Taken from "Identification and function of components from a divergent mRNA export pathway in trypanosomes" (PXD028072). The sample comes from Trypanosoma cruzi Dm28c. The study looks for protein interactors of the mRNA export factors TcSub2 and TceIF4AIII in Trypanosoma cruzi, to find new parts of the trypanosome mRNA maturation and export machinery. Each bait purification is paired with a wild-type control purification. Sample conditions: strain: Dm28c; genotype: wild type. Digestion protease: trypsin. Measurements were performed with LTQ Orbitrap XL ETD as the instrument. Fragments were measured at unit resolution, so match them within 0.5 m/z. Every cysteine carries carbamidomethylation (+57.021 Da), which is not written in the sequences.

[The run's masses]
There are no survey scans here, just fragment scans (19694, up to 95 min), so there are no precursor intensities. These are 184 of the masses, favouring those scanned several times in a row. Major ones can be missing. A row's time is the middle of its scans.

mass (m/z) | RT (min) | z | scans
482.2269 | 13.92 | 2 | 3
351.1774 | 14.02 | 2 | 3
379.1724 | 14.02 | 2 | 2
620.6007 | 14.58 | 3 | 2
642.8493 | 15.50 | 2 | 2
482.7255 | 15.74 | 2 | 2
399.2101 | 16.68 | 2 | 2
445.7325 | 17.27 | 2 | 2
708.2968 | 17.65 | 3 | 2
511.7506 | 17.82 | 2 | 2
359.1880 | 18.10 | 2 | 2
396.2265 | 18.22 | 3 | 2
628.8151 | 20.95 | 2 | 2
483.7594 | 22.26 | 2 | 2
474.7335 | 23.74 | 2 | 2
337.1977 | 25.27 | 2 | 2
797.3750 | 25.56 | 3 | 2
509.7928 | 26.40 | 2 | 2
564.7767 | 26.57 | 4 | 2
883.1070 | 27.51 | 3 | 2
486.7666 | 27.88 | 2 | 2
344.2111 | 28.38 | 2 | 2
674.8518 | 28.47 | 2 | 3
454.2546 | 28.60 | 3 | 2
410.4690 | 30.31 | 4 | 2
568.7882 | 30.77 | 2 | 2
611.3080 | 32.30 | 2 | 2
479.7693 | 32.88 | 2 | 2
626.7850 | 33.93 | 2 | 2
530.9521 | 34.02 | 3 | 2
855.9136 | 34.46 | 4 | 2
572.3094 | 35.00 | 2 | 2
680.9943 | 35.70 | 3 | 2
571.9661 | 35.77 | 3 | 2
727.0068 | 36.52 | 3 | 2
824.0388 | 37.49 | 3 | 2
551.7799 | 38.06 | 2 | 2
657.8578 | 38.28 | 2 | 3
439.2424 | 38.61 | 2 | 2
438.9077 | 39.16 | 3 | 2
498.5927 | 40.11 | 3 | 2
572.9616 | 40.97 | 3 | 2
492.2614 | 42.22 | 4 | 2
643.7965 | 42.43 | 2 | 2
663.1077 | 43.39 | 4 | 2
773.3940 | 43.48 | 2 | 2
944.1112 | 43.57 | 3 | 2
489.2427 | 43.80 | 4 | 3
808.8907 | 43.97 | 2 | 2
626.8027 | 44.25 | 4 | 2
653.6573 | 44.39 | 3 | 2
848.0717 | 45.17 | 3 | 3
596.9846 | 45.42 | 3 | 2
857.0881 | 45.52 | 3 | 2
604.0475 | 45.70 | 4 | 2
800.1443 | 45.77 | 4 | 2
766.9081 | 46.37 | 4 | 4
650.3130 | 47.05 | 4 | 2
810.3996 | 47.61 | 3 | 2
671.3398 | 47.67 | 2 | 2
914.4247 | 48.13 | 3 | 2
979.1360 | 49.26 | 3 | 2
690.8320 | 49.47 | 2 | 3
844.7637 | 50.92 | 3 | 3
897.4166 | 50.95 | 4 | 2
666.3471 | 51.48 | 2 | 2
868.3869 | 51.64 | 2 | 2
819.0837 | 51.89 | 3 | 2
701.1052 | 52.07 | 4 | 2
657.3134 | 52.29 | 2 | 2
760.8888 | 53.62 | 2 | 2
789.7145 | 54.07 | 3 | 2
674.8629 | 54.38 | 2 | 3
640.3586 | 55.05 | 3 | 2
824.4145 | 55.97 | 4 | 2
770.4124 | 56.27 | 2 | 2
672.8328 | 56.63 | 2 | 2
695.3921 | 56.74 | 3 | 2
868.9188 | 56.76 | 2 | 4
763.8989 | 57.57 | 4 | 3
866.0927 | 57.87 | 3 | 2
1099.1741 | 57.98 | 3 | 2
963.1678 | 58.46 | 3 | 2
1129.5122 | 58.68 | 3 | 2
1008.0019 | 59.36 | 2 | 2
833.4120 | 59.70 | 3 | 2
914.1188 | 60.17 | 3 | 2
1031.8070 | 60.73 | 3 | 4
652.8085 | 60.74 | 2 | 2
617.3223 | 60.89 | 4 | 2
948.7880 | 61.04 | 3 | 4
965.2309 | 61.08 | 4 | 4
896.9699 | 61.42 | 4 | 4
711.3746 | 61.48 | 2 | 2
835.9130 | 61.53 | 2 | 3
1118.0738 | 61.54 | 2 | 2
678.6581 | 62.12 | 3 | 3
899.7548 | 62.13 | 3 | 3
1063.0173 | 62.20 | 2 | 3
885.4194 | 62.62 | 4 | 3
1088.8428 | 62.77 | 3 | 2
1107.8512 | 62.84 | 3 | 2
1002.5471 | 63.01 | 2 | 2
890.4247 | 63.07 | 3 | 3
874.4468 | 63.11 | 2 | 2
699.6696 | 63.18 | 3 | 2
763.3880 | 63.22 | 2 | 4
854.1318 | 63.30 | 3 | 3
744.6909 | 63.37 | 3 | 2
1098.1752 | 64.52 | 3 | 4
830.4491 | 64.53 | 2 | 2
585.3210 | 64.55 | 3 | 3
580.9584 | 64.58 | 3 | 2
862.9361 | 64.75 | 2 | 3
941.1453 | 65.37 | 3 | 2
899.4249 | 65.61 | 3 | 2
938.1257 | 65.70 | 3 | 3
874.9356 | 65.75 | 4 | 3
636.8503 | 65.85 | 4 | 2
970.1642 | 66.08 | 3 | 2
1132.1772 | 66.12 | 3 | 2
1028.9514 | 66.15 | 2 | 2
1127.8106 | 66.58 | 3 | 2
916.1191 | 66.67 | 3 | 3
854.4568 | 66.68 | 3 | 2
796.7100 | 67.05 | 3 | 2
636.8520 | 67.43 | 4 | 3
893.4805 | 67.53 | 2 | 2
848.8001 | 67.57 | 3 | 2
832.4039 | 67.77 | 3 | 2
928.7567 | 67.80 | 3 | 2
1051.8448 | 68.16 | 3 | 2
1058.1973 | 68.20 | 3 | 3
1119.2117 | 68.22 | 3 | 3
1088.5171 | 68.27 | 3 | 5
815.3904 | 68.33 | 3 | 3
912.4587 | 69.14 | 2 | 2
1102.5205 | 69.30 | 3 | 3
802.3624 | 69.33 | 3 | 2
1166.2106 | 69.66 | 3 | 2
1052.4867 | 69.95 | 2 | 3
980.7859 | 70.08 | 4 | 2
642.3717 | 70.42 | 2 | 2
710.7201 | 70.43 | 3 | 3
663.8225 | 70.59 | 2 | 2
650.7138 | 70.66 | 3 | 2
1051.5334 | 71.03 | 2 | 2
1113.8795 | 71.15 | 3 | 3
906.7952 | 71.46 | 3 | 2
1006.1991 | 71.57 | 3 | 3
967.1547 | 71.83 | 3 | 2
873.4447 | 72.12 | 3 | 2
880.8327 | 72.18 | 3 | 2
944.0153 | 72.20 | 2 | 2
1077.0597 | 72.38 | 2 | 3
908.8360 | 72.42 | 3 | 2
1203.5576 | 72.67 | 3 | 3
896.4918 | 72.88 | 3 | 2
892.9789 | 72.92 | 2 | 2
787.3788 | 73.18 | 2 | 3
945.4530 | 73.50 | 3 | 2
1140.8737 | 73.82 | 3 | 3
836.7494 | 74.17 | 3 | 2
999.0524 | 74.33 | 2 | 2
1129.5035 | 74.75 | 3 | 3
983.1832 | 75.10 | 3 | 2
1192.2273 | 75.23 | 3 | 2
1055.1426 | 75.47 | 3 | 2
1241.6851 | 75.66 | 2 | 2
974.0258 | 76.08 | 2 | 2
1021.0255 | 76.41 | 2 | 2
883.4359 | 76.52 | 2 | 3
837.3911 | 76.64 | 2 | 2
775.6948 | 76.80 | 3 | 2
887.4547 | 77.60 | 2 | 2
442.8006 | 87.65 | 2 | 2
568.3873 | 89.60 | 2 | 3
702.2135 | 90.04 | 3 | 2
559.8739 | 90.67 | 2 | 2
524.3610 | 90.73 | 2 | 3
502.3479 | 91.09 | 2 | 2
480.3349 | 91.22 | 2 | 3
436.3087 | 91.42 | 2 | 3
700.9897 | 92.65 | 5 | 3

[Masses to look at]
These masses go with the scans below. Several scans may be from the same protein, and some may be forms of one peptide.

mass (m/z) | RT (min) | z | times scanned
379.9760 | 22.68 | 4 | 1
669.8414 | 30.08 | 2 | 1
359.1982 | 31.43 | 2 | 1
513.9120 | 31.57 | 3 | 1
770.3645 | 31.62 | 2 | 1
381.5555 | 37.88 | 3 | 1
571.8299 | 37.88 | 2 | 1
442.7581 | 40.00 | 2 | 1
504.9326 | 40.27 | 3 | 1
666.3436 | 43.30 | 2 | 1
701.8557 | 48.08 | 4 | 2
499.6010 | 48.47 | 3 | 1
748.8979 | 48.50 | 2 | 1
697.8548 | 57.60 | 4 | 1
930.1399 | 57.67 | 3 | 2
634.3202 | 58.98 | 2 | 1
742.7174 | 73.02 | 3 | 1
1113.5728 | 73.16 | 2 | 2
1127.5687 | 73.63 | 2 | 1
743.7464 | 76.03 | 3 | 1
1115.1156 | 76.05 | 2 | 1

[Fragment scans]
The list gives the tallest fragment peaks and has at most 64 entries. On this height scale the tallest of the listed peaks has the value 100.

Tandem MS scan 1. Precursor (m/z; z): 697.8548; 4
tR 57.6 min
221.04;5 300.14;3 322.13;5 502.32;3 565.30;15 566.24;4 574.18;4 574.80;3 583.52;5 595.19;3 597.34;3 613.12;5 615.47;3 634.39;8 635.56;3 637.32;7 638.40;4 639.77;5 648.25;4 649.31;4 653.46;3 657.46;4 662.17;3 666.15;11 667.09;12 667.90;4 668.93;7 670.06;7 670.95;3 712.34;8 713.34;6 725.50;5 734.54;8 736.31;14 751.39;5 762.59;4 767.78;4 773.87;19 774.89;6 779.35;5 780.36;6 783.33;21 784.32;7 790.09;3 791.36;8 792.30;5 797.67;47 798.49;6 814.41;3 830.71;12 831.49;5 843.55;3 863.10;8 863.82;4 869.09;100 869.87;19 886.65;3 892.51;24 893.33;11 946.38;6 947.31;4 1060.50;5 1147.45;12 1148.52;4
Match: LADVALAMSHEALQATNSTLNPDIHR (confidence 0.99)
Identified fragments: y5+ 637.32, y6+ 751.39, y11++ 634.39, y20+++ 736.31, y21+++ 773.87, y22+++ 797.67, y23+++ 830.71, y25+++ 892.51, b3+ 300.14, b6-H2O+ 565.30, b17++ or y24+++ 869.09, b6-H2O+ M+1 566.24, y5+ M+1 638.40

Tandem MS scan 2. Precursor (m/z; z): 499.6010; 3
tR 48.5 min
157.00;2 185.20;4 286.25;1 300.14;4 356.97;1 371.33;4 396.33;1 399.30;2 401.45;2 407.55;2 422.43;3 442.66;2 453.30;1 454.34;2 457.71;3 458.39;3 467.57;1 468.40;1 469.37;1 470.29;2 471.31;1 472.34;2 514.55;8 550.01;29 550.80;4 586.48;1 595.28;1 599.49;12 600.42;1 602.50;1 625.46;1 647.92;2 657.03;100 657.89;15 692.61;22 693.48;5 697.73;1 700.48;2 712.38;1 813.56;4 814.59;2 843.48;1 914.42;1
Match: LADVALAMSHEALR (confidence 0.99)
Identified fragments: y7++ 422.43, y8++ 457.71, y9++ 514.55, y10++ 550.01, y11++ 599.49, y12++ 657.03, y13++ 692.61, b2+ 185.20, b3+ 300.14, b4+ 399.30, y12-H2O++ 647.92, a4+ 371.33

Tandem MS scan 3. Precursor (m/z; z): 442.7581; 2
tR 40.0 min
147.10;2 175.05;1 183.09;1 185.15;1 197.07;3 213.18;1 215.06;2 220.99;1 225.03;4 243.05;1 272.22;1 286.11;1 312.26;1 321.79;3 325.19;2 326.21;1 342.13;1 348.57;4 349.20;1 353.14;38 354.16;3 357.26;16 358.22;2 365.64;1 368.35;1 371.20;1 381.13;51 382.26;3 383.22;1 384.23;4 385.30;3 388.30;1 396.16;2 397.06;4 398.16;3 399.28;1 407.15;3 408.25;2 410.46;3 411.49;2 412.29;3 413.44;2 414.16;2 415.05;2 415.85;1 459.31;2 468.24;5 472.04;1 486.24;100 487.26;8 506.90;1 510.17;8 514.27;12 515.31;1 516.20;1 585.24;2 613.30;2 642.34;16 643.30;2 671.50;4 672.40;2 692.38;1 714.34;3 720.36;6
Match: ELGVEPIK (confidence 0.99)
Identified fragments: y3+ 357.26, y4+ 486.24, y5+ 585.24, y6+ 642.34, y6++ 321.79, y4-H2O+ 468.24, b2-H2O+ 225.03, b4-H2O+ 381.13, b5-H2O+ 510.17, b7-H2O+ 720.36, a2+ 215.06, y3+ M+1 358.22, b4-H2O+ M+1 382.26, y4+ M+1 487.26, y6+ M+1 643.30

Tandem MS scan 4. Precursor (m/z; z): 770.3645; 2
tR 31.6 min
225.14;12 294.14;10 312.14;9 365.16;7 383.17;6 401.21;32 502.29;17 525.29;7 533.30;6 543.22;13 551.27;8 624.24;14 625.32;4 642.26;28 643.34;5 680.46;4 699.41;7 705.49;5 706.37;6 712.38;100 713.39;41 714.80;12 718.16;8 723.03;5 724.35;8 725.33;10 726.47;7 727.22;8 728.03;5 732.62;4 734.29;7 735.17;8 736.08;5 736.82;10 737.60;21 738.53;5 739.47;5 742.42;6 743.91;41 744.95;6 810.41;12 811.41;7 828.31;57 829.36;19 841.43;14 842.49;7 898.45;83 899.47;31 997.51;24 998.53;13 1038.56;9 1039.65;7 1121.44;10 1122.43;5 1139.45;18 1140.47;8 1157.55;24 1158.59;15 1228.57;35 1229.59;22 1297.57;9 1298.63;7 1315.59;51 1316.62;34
Match: SHSACVGEPLTPER (confidence 0.99)
Identified fragments: y3+ 401.21, y4+ 502.29, y6+ 712.38, y7+ 841.43, y8+ 898.45, y9+ 997.51, y10+ 1157.55, y11+ 1228.57, y12+ 1315.59, b2+ 225.14, b3+ 312.14, b5+ 543.22, b6+ 642.26, b7+ 699.41, b8+ 828.31, b10+ 1038.56, b11+ 1139.45, y12-H2O+ 1297.57, b3-H2O+ 294.14, b4-H2O+ 365.16, b5-H2O+ 525.29, b6-H2O+ 624.24, b8-H2O+ 810.41, b11-H2O+ 1121.44, b6-H2O+ M+1 625.32, b6+ M+1 643.34, y6+ M+1 713.39, b8-H2O+ M+1 811.41, b8+ M+1 829.36, y7+ M+1 842.49, y8+ M+1 899.47, y9+ M+1 998.53, b10+ M+1 1039.65, b11-H2O+ M+1 1122.43, y10+ M+1 1158.59, y11+ M+1 1229.59, y12+ M+1 1316.62

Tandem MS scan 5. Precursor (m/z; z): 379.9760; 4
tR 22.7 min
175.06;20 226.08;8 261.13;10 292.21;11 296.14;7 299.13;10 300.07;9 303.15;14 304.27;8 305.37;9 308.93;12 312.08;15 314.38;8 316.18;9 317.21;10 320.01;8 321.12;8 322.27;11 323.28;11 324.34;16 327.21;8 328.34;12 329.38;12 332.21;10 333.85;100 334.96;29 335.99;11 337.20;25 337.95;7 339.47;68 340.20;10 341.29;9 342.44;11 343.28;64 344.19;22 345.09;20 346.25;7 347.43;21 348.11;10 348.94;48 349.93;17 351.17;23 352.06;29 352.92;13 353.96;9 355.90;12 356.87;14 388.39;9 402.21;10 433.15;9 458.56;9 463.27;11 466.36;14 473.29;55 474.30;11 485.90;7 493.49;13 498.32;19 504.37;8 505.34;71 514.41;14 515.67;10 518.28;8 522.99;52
Match: VRPHKGQQLVAQR (confidence 0.75)
Identified fragments: y1+ 175.06, y2+ 303.15, y4+ 473.29, y9+++ 343.28, b7++ 402.21, b8++ 466.36, b9++ 522.99, b9+++ 348.94, y4+ M+1 474.30

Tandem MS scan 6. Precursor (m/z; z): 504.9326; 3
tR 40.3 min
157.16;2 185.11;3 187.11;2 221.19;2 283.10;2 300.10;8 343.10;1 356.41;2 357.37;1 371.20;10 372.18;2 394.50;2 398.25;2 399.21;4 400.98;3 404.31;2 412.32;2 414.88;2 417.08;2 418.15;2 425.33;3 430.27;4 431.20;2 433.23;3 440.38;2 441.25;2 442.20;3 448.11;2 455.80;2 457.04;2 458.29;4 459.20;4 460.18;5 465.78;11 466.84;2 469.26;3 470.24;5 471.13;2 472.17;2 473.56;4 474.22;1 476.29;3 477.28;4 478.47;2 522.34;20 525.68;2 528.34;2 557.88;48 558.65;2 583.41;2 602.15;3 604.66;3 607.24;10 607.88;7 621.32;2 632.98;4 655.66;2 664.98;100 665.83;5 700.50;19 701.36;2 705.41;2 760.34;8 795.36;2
Against scan 2, the neutral mass is about 15.99 Da heavier. The peaks in common include that scan's b2+, b3+ and b4+. Moved by the same mass, divided by the ion's charge: scan 2's y7++ to 430.27, y8++ to 465.78, y9++ to 522.34, y10++ to 557.88, y12++ to 664.98.
Match: LADVALAM[+15.9949]SHEALR (confidence 0.99)
Identified fragments: y7++ 430.27, y8++ 465.78, y9++ 522.34, y10++ 557.88, y12++ 664.98, y13++ 700.50, b2+ 185.11, b3+ 300.10, b4+ 399.21, b6+ 583.41, a4+ 371.20, y11++ or y5-H2O+ 607.24

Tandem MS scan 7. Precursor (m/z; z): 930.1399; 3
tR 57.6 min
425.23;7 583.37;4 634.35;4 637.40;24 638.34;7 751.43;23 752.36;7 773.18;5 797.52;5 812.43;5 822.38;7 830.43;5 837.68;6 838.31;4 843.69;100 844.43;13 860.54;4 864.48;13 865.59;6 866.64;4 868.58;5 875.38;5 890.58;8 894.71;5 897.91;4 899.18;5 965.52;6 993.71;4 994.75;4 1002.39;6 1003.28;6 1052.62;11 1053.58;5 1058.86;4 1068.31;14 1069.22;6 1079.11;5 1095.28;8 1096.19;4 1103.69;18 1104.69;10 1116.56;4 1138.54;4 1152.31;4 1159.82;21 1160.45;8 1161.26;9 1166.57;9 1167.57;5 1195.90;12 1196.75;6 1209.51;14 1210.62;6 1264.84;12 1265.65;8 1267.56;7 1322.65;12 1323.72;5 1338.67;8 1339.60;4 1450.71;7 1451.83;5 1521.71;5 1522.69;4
Match: LADVALAMSHEALQATNSTLNPDIHR (confidence 0.99)
Identified fragments: y3+ 425.23, y5+ 637.40, y6+ 751.43, y7+ 864.48, y8+ 965.52, y9+ 1052.62, y10+ 1166.57, y11+ 1267.56, y12+ 1338.67, y16++ 890.58, y18++ 1002.39, y19++ 1068.31, y20++ 1103.69, y21++ 1159.82, y22++ 1195.90, b6+ 583.37, b11+ 1138.54, b12+ 1209.51, b13+ 1322.65, b14+ 1450.71, b15+ 1521.71, a9+ 844.43, y5+ M+1 638.34, y7+ M+1 865.59, y9+ M+1 1053.58, y10+ M+1 1167.57, b12+ M+1 1210.62, b13+ M+1 1323.72, y12+ M+1 1339.60, b14+ M+1 1451.83, b15+ M+1 1522.69

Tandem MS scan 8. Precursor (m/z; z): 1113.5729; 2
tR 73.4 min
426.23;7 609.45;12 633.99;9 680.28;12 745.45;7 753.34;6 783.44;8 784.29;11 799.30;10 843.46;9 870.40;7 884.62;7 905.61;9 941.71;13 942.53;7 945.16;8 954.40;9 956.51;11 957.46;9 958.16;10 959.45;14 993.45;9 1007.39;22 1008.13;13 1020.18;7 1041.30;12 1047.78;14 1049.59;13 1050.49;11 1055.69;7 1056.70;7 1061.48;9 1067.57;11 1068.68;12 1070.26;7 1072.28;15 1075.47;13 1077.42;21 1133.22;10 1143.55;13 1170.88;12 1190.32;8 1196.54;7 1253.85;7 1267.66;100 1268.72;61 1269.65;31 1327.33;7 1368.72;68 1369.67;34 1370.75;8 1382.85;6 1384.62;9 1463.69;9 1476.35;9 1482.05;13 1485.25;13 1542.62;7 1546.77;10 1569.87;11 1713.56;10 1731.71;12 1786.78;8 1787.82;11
Match: VILDGCSLTPDVLYALGYEK (confidence 0.99)
Identified fragments: y5+ 609.45, y6+ 680.28, y7+ 843.46, y8+ 956.51, y9+ 1055.69, y11+ 1267.66, y12+ 1368.72, b7+ 745.45, b9+ 959.45, b14+ 1546.77, b17+ 1787.82, y13-H2O+ 1463.69, y16-H2O++ 884.62, a11+ 1143.55, y11+ M+1 1268.72, y12+ M+1 1369.67

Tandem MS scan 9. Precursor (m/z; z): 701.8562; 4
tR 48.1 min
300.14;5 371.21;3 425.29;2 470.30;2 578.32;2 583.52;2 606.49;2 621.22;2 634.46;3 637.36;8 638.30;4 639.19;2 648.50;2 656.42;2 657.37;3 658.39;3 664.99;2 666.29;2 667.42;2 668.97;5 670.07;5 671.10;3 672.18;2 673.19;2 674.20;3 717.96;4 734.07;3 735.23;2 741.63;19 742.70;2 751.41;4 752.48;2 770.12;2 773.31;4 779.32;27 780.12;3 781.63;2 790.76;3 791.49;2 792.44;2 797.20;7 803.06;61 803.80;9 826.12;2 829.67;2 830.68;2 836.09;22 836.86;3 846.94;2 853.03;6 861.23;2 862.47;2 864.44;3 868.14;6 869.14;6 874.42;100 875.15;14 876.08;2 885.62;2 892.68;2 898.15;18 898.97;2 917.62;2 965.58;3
Against scan 7, this peptide measures about 16.00 Da heavier. Recurring here: scan 7's y5+, y6+, y7+ and y8+.
Match: LADVALAM[+15.9949]SHEALQATNSTLNPDIHR (confidence 0.99)
Identified fragments: y5+ 637.36, y6+ 751.41, y7+ 864.44, y8+ 965.58, y20+++ 741.63, y21+++ 779.32, y22+++ 803.06, y23+++ 836.09, y24+++ 874.42, y25+++ 898.15, b3+ 300.14, b5+ 470.30, y5+ M+1 638.30, y6+ M+1 752.48

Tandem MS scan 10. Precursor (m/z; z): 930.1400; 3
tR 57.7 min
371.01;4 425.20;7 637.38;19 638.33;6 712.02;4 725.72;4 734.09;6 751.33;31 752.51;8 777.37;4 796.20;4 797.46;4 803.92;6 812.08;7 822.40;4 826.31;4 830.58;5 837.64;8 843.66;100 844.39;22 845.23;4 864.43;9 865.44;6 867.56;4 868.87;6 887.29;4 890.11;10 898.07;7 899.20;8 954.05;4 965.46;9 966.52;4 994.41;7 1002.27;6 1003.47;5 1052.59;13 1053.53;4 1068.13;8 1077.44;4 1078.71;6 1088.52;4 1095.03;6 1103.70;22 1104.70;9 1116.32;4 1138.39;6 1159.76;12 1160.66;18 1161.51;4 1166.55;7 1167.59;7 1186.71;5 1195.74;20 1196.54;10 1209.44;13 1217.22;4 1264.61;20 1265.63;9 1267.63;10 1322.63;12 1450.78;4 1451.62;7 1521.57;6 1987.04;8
The same precursor as scan 7 and at about the same time. The peaks in common include scan 7's y7+, y8+, y9+, y10+, y11+, y20++, y21++ and y22++.
Match: LADVALAMSHEALQATNSTLNPDIHR (confidence 0.99)
Identified fragments: y3+ 425.20, y5+ 637.38, y6+ 751.33, y7+ 864.43, y8+ 965.46, y9+ 1052.59, y10+ 1166.55, y11+ 1267.63, y13++ 734.09, y20++ 1103.70, y21++ 1159.76, y22++ 1195.74, b11+ 1138.39, b12+ 1209.44, b13+ 1322.63, b14+ 1450.78, b16++ 812.08, y22-H2O++ 1186.71, b19-H2O++ 954.05, a9+ 844.39, y5+ M+1 638.33, y6+ M+1 752.51, y7+ M+1 865.44, y8+ M+1 966.52, y9+ M+1 1053.53

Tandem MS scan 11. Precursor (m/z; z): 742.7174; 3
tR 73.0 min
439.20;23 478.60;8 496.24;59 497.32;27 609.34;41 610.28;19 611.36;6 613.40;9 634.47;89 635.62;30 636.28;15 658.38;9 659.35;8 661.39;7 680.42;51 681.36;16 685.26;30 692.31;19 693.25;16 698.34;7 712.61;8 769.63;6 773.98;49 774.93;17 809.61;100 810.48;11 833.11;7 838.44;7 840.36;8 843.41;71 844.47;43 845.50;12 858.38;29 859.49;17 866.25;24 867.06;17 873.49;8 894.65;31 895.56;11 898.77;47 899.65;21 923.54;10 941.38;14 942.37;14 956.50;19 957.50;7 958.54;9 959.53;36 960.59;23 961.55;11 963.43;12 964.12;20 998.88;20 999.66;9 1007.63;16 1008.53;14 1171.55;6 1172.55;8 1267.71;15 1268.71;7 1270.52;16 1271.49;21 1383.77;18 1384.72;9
Same neutral mass as scan 8, in a different charge state and at about the same time. Shared peaks include that scan's b9+, y5+, y6+, y7+, y8+ and y11+.
Match: VILDGCSLTPDVLYALGYEK (confidence 0.99)
Identified fragments: y3+ 439.20, y4+ 496.24, y5+ 609.34, y6+ 680.42, y7+ 843.41, y8+ 956.50, y11+ 1267.71, y11++ 634.47, y12++ 685.26, y18++ 1007.63, b6+ 658.38, b8+ 858.38, b9+ 959.53, b11+ 1171.55, b12+ 1270.52, b12++ 636.28, b13+ 1383.77, b13++ 692.31, b14++ 773.98, b15++ 809.61, b16++ 866.25, b17++ 894.65, b8-H2O+ 840.36, b9-H2O+ 941.38, y5+ M+1 610.28, y6+ M+1 681.36, y7+ M+1 844.47, b8+ M+1 859.49, y8+ M+1 957.50, b9+ M+1 960.59, y11+ M+1 1268.71, b13+ M+1 1384.72

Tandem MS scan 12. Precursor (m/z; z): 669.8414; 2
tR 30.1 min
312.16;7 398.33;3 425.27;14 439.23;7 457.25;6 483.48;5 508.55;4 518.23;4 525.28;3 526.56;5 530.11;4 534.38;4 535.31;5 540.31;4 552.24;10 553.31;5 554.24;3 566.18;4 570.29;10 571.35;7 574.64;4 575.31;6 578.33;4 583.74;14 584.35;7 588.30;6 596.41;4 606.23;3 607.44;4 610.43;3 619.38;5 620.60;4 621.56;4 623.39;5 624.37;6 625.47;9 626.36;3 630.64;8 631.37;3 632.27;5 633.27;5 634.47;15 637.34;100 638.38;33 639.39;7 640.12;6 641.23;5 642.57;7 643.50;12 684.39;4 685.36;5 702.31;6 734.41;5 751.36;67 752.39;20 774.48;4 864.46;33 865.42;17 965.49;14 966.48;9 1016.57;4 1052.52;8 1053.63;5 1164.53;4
Relative to scan 1, the neutral mass is about 1449.72 Da lighter. Shared peaks include that scan's y5+, y6+ and y11++.
Match: ATNSTLNPDIHR (confidence 0.99)
Identified fragments: y2+ 312.16, y3+ 425.27, y4+ 540.31, y5+ 637.34, y6+ 751.36, y7+ 864.46, y8+ 965.49, y9+ 1052.52, y10++ 583.74, y11++ 634.47, b6+ 588.30, b7+ 702.31, b11+ 1164.53, y5-H2O+ 619.38, y6-NH3+ 734.41, y11-H2O++ 625.47, b5-H2O+ 457.25, b6-H2O+ 570.29, b7-H2O+ 684.39, b7-NH3+ 685.36, y5+ M+1 638.38, y6+ M+1 752.39, y7+ M+1 865.42, y8+ M+1 966.48, y9+ M+1 1053.63

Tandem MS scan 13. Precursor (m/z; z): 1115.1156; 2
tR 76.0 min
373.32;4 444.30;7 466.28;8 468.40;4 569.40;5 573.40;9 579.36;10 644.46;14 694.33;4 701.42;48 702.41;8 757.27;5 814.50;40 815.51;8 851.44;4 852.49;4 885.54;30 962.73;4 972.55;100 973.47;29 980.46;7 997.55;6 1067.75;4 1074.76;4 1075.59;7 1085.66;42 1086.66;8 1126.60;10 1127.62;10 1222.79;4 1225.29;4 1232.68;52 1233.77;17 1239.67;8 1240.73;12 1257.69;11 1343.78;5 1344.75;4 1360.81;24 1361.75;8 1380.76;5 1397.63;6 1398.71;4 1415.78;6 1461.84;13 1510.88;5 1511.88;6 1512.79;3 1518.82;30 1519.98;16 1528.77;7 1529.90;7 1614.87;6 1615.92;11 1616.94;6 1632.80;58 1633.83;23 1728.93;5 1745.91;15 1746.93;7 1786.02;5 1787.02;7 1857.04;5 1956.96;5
Match: EGLALINGTQFISALGAEAVVR (confidence 0.99)
Identified fragments: y3+ 373.32, y4+ 444.30, y5+ 573.40, y6+ 644.46, y7+ 701.42, y8+ 814.50, y9+ 885.54, y10+ 972.55, y11+ 1085.66, y12+ 1232.68, y13+ 1360.81, y14+ 1461.84, y15+ 1518.82, y16+ 1632.80, y17+ 1745.91, b10+ 997.55, b12+ 1257.69, b13+ 1344.75, b14+ 1415.78, b15+ 1528.77, b18+ 1786.02, b19+ 1857.04, y11-H2O+ 1067.75, y13-NH3+ 1343.78, y16-H2O+ 1614.87, y16-NH3+ 1615.92, y17-NH3+ 1728.93, b5-H2O+ 466.28, b6-H2O+ 579.36, b7-NH3+ 694.33, b9-H2O+ 851.44, b10-NH3+ 980.46, b11-H2O+ 1126.60, b11-NH3+ 1127.62, b12-H2O+ 1239.67, b12-NH3+ 1240.73, b14-H2O+ 1397.63, b15-H2O+ 1510.88, b15-NH3+ 1511.88, a6+ 569.40, y7+ M+1 702.41, y8+ M+1 815.51, y10+ M+1 973.47, y11+ M+1 1086.66, y12+ M+1 1233.77, y13+ M+1 1361.75, b15-NH3+ M+1 1512.79, y15+ M+1 1519.98, b15+ M+1 1529.90, y16-NH3+ M+1 1616.94, y16+ M+1 1633.83, y17+ M+1 1746.93

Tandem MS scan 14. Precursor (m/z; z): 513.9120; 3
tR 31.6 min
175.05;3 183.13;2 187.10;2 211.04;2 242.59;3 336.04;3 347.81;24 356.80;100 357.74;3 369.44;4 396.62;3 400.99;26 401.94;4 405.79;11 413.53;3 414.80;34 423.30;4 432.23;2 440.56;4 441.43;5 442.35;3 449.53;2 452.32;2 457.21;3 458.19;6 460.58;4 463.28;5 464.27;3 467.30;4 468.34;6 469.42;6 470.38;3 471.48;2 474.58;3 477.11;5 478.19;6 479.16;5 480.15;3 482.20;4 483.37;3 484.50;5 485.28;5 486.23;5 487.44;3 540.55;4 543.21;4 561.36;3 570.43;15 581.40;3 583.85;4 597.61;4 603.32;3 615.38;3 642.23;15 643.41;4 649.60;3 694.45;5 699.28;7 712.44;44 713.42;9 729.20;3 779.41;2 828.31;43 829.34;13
Same neutral mass as scan 4, at another charge and at about the same time. Recurring here: that scan's b5+, b6+, b7+, b8+ and y6+.
Match: SHSACVGEPLTPER (confidence 0.99)
Identified fragments: y1+ 175.05, y5+ 615.38, y6+ 712.44, y6++ 356.80, b5+ 543.21, b6+ 642.23, b7+ 699.28, b8+ 828.31, b8++ 414.80, y6-H2O++ 347.81, b8-H2O++ 405.79, b11++ or y10-H2O++ 570.43, b6+ M+1 643.41, y6+ M+1 713.42, b8+ M+1 829.34

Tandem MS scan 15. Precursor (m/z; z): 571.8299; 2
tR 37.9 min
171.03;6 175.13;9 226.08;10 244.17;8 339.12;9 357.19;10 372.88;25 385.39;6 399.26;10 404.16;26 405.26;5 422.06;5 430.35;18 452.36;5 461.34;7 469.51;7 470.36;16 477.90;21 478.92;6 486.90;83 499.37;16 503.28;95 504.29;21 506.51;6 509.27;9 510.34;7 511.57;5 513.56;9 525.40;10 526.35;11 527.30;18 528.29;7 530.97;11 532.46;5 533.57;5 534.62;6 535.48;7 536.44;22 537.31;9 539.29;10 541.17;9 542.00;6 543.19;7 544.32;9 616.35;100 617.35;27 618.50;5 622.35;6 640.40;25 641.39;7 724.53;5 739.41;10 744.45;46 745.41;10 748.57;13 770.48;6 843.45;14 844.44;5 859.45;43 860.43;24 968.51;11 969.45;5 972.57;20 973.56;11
Match: AVIDKIVNDR (confidence 0.99)
Identified fragments: y1+ 175.13, y3+ 404.16, y4+ 503.28, y5+ 616.35, y6+ 744.45, y6++ 372.88, y7+ 859.45, y7++ 430.35, y8+ 972.57, y8++ 486.90, y9++ 536.44, b2+ 171.03, b4+ 399.26, b5+ 527.30, b6+ 640.40, b7+ 739.41, b9+ 968.51, b5-H2O+ 509.27, b6-H2O+ 622.35, y3+ M+1 405.26, y4+ M+1 504.29, b5+ M+1 528.29, y5+ M+1 617.35, b6+ M+1 641.39, y6+ M+1 745.41, y7+ M+1 860.43, b9+ M+1 969.45, y8+ M+1 973.56

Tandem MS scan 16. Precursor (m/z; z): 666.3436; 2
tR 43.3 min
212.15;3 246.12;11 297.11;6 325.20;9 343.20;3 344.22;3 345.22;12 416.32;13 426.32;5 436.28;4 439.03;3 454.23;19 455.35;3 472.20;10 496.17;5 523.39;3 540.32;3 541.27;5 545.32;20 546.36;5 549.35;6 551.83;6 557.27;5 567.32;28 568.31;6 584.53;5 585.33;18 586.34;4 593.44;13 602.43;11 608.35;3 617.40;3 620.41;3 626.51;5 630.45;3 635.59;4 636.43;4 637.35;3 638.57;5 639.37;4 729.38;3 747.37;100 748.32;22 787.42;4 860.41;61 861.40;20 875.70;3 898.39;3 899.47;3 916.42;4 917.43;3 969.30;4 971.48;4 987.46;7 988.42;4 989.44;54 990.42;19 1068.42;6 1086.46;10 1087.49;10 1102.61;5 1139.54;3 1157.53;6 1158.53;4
Match: GATIEISDEAVAR (confidence 0.99)
Identified fragments: y2+ 246.12, y3+ 345.22, y4+ 416.32, y5+ 545.32, y7+ 747.37, y8+ 860.41, y9+ 989.44, y10+ 1102.61, y10++ 551.83, y11++ 602.43, b4+ 343.20, b5+ 472.20, b6+ 585.33, b8+ 787.42, b9+ 916.42, b10+ 987.46, b11+ 1086.46, b12+ 1157.53, y7-H2O+ 729.38, y9-H2O+ 971.48, y11-H2O++ 593.44, b3-H2O+ 212.15, b4-H2O+ 325.20, b5-H2O+ 454.23, b6-H2O+ 567.32, b9-H2O+ 898.39, b11-H2O+ 1068.42, b12-H2O+ 1139.54, a6+ 557.27, b5-H2O+ M+1 455.35, y5+ M+1 546.36, b6-H2O+ M+1 568.31, b6+ M+1 586.34, y7+ M+1 748.32, y8+ M+1 861.40, b10+ M+1 988.42, y9+ M+1 990.42, b12+ M+1 1158.53

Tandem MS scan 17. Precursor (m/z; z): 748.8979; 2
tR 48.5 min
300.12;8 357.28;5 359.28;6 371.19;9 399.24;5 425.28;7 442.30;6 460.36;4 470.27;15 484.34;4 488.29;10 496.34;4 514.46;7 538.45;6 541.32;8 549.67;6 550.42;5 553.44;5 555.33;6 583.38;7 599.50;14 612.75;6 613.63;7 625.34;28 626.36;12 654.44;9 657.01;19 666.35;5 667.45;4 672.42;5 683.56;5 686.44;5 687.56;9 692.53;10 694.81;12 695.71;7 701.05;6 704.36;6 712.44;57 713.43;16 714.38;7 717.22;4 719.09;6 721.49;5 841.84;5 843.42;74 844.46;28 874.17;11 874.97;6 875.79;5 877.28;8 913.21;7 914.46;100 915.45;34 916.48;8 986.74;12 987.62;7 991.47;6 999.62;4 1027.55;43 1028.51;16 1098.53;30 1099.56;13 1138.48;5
The same neutral mass as scan 2, at another charge and at about the same time. Shared peaks include that scan's b3+, b4+, y11++, y12++ and y13++.
Match: LADVALAMSHEALR (confidence 0.99)
Identified fragments: y3+ 359.28, y4+ 488.29, y5+ 625.34, y6+ 712.44, y7+ 843.42, y8+ 914.46, y9+ 1027.55, y10+ 1098.53, y11++ 599.50, y12++ 657.01, y13++ 692.53, b3+ 300.12, b4+ 399.24, b5+ 470.27, b6+ 583.38, b7+ 654.44, b11+ 1138.48, b10-H2O+ 991.47, a4+ 371.19, a5+ 442.30, a6+ 555.33, y5+ M+1 626.36, y6+ M+1 713.43, y7+ M+1 844.46, y8+ M+1 915.45, y9+ M+1 1028.51, y10+ M+1 1099.56

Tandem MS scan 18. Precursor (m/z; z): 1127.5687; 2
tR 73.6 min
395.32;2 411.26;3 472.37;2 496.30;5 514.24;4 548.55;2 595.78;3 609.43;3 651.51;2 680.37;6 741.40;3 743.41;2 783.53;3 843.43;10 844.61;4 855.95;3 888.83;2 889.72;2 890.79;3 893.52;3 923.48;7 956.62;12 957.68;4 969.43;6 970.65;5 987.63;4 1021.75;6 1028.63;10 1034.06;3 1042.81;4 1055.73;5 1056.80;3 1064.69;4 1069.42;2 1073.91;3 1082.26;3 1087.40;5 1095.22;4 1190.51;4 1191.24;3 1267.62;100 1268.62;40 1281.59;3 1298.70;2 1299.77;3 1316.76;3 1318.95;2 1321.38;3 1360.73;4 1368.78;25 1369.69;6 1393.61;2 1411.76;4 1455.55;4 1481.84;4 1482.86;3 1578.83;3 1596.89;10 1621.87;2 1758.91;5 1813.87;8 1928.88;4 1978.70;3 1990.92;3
Against scan 8, this peptide measures about 27.99 Da heavier. Recurring here: scan 8's y5+, y6+, y7+, y8+, y9+, y11+ and y12+. Shifted by that mass: scan 8's b9+ to 987.63.
Match: VILDGCS[+27.9949]LTPDVLYALGYEK (confidence 0.90)
Identified fragments: y4+ 496.30, y5+ 609.43, y6+ 680.37, y7+ 843.43, y8+ 956.62, y9+ 1055.73, y11+ 1267.62, y12+ 1368.78, y13+ 1481.84, y13++ 741.40, y14+ 1596.89, y16+ 1813.87, y17+ 1928.88, b9+ 987.63, b12+ 1298.70, b13+ 1411.76, b16+ 1758.91, y14-H2O+ 1578.83, b9-H2O+ 969.43, y7+ M+1 844.61, y8+ M+1 957.68, y9+ M+1 1056.80, y11+ M+1 1268.62, y12+ M+1 1369.69, y13+ M+1 1482.86

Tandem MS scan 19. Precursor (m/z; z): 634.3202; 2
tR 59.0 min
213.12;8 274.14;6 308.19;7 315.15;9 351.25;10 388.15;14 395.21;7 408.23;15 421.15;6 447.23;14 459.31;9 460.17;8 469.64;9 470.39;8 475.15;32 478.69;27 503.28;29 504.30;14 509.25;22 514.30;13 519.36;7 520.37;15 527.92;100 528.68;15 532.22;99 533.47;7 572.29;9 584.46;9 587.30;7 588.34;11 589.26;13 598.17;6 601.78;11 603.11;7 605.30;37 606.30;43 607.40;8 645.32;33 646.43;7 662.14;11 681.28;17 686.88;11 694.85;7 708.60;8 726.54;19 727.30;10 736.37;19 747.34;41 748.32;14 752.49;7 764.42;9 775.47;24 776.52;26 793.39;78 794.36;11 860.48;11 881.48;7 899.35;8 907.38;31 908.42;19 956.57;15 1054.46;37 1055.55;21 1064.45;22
Match: [-17.0265]-QTVYGINTGFGK (confidence 0.99)
Identified fragments: y3+ 351.25, y4+ 408.23, y5+ 509.25, y7+ 736.37, y8+ 793.39, y9+ 956.57, y9++ 478.69, y10+ 1055.55, b2+ 213.12, b4+ 475.15, b5+ 532.22, b6+ 645.32, b8+ 860.48, b10+ 1064.45, y6-NH3+ 606.30, y10-H2O++ 519.36, b5-H2O+ 514.30, b9-H2O+ 899.35, a4+ 447.23, y6-NH3+ M+1 607.40, b6+ M+1 646.43, y8+ M+1 794.36

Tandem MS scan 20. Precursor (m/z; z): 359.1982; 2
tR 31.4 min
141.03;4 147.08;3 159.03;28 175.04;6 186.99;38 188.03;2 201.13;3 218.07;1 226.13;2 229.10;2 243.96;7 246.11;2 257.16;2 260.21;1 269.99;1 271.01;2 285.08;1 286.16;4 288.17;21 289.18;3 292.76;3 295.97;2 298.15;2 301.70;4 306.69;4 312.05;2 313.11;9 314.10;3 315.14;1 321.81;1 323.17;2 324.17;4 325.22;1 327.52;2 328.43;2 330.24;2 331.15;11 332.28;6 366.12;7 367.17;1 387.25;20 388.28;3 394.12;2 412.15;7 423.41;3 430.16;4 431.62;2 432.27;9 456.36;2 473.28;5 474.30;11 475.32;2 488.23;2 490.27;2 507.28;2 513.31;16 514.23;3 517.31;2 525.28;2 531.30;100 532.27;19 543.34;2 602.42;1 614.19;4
Match: DAGSVLR (confidence 0.99)
Identified fragments: y1+ 175.04, y2+ 288.17, y3+ 387.25, y4+ 474.30, y5+ 531.30, b2+ 186.99, b4+ 331.15, b5+ 430.16, b6+ 543.34, y4-H2O+ 456.36, y5-H2O+ 513.31, b4-H2O+ 313.11, b5-H2O+ 412.15, b6-H2O+ 525.28, a2+ 159.03, y3+ M+1 388.28, y4+ M+1 475.32, y5+ M+1 532.27

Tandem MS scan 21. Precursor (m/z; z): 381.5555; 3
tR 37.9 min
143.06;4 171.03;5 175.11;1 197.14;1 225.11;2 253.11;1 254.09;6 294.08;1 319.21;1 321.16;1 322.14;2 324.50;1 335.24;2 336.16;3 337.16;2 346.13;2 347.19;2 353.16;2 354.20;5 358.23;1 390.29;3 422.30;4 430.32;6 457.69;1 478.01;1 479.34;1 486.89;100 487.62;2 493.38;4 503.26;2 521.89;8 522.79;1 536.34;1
Same neutral mass as scan 15, in a different charge state and at about the same time. The peaks in common include that scan's b2+, y7++ and y8++.
Match: AVIDKIVNDR (confidence 0.99)
Identified fragments: y7++ 430.32, y8++ 486.89, b2+ 171.03, a2+ 143.06

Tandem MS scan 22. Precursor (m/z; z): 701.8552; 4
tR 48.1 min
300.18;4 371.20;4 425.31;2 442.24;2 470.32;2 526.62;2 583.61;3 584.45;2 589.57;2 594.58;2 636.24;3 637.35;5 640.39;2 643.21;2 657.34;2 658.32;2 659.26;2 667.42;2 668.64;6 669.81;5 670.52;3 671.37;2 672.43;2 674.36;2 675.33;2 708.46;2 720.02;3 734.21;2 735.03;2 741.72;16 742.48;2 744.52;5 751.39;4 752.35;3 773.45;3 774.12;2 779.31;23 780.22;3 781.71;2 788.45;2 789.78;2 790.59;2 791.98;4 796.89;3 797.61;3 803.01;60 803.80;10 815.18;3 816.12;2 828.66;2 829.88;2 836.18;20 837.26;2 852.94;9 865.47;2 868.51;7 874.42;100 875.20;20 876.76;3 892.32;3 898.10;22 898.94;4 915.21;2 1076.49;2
The same precursor as scan 9 and at about the same time. Recurring here: scan 9's y5+, y6+, y20+++, y21+++, y22+++, y23+++, y24+++ and y25+++.
Match: LADVALAM[+15.9949]SHEALQATNSTLNPDIHR (confidence 0.99)
Identified fragments: y5+ 637.35, y6+ 751.39, y14++ 790.59, y20+++ 741.72, y21+++ 779.31, y22+++ 803.01, y23+++ 836.18, y24+++ 874.42, y25+++ 898.10, b3+ 300.18, b5+ 470.32

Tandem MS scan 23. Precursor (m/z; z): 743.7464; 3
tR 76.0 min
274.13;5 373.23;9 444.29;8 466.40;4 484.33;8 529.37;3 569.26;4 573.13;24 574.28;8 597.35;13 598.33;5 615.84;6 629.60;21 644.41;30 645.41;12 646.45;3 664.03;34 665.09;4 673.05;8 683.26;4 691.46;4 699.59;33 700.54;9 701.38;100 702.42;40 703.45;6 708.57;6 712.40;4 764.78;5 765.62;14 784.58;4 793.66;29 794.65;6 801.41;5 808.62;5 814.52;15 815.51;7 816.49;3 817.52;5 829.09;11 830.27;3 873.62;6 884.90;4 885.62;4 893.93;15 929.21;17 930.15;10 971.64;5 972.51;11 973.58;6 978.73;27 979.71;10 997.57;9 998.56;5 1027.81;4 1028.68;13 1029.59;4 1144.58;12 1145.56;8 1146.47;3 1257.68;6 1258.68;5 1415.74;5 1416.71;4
The same neutral mass as scan 13, at another charge and at about the same time. Recurring here: that scan's b14+, y3+, y4+, y6+, y7+, y8+, y9+ and y10+.
Match: EGLALINGTQFISALGAEAVVR (confidence 0.99)
Identified fragments: y2+ 274.13, y3+ 373.23, y4+ 444.29, y6+ 644.41, y7+ 701.38, y8+ 814.52, y9+ 885.62, y10+ 972.51, y17++ 873.62, b5+ 484.33, b6+ 597.35, b10+ 997.57, b11+ 1144.58, b12+ 1257.68, b12++ 629.60, b13++ 673.05, b14+ 1415.74, b14++ 708.57, b16++ 793.66, b17++ 829.09, b18++ 893.93, b19++ 929.21, b20++ 978.73, b13-H2O++ 664.03, b14-H2O++ 699.59, b16-H2O++ 784.58, b11++ or y5+ 573.13, b6+ M+1 598.33, y6+ M+1 645.41, y7+ M+1 702.42, y8+ M+1 815.51, y10+ M+1 973.58, b10+ M+1 998.56, b11+ M+1 1145.56, b12+ M+1 1258.68, b14+ M+1 1416.71

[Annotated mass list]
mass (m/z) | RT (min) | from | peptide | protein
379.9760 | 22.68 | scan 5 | VRPHKGQQLVAQR (uncertain) | Histidine ammonia-lyase (A0A2V2UYJ3), if the peptide is right
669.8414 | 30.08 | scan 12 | ATNSTLNPDIHR | Histidine ammonia-lyase (A0A2V2UYJ3)
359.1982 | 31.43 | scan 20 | DAGSVLR | Histidine ammonia-lyase (A0A2V2UYJ3)
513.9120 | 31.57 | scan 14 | SHSACVGEPLTPER | Histidine ammonia-lyase (A0A2V2UYJ3)
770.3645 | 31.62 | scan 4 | SHSACVGEPLTPER | Histidine ammonia-lyase (A0A2V2UYJ3)
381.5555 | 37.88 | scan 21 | AVIDKIVNDR | Histidine ammonia-lyase (A0A2V2UYJ3)
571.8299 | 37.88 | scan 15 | AVIDKIVNDR | Histidine ammonia-lyase (A0A2V2UYJ3)
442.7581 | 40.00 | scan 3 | ELGVEPIK | Histidine ammonia-lyase (A0A2V2UYJ3)
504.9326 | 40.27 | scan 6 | LADVALAM[+15.9949]SHEALR | a variant or close relative of Histidine ammonia-lyase (A0A2V2UYJ3)
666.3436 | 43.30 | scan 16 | GATIEISDEAVAR | Histidine ammonia-lyase (A0A2V2UYJ3)
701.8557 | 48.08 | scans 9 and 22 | LADVALAM[+15.9949]SHEALQATNSTLNPDIHR | Histidine ammonia-lyase (A0A2V2UYJ3)
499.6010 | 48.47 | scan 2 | LADVALAMSHEALR | a variant or close relative of Histidine ammonia-lyase (A0A2V2UYJ3)
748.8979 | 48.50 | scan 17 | LADVALAMSHEALR | a variant or close relative of Histidine ammonia-lyase (A0A2V2UYJ3)
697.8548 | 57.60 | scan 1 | LADVALAMSHEALQATNSTLNPDIHR | Histidine ammonia-lyase (A0A2V2UYJ3)
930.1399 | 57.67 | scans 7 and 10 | LADVALAMSHEALQATNSTLNPDIHR | Histidine ammonia-lyase (A0A2V2UYJ3)
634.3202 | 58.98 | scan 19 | [-17.0265]-QTVYGINTGFGK | Histidine ammonia-lyase (A0A2V2UYJ3)
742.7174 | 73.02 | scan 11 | VILDGCSLTPDVLYALGYEK | Histidine ammonia-lyase (A0A2V2UYJ3)
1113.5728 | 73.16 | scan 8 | VILDGCSLTPDVLYALGYEK | Histidine ammonia-lyase (A0A2V2UYJ3)
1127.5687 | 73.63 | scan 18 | VILDGCS[+27.9949]LTPDVLYALGYEK | Histidine ammonia-lyase (A0A2V2UYJ3)
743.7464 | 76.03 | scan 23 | EGLALINGTQFISALGAEAVVR | Histidine ammonia-lyase (A0A2V2UYJ3)
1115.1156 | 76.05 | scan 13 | EGLALINGTQFISALGAEAVVR | Histidine ammonia-lyase (A0A2V2UYJ3)

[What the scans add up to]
- Scans 1, 2, 3, 4, 6, 7, 8, 9, 10, 11, 12, 13, 14, 15, 16, 17, 18, 19, 20, 21, 22 and 23: 11 peptides of Histidine ammonia-lyase (C4B63_63g35, A0A2V2UYJ3) or of its close relatives. Scan 5 may belong here too.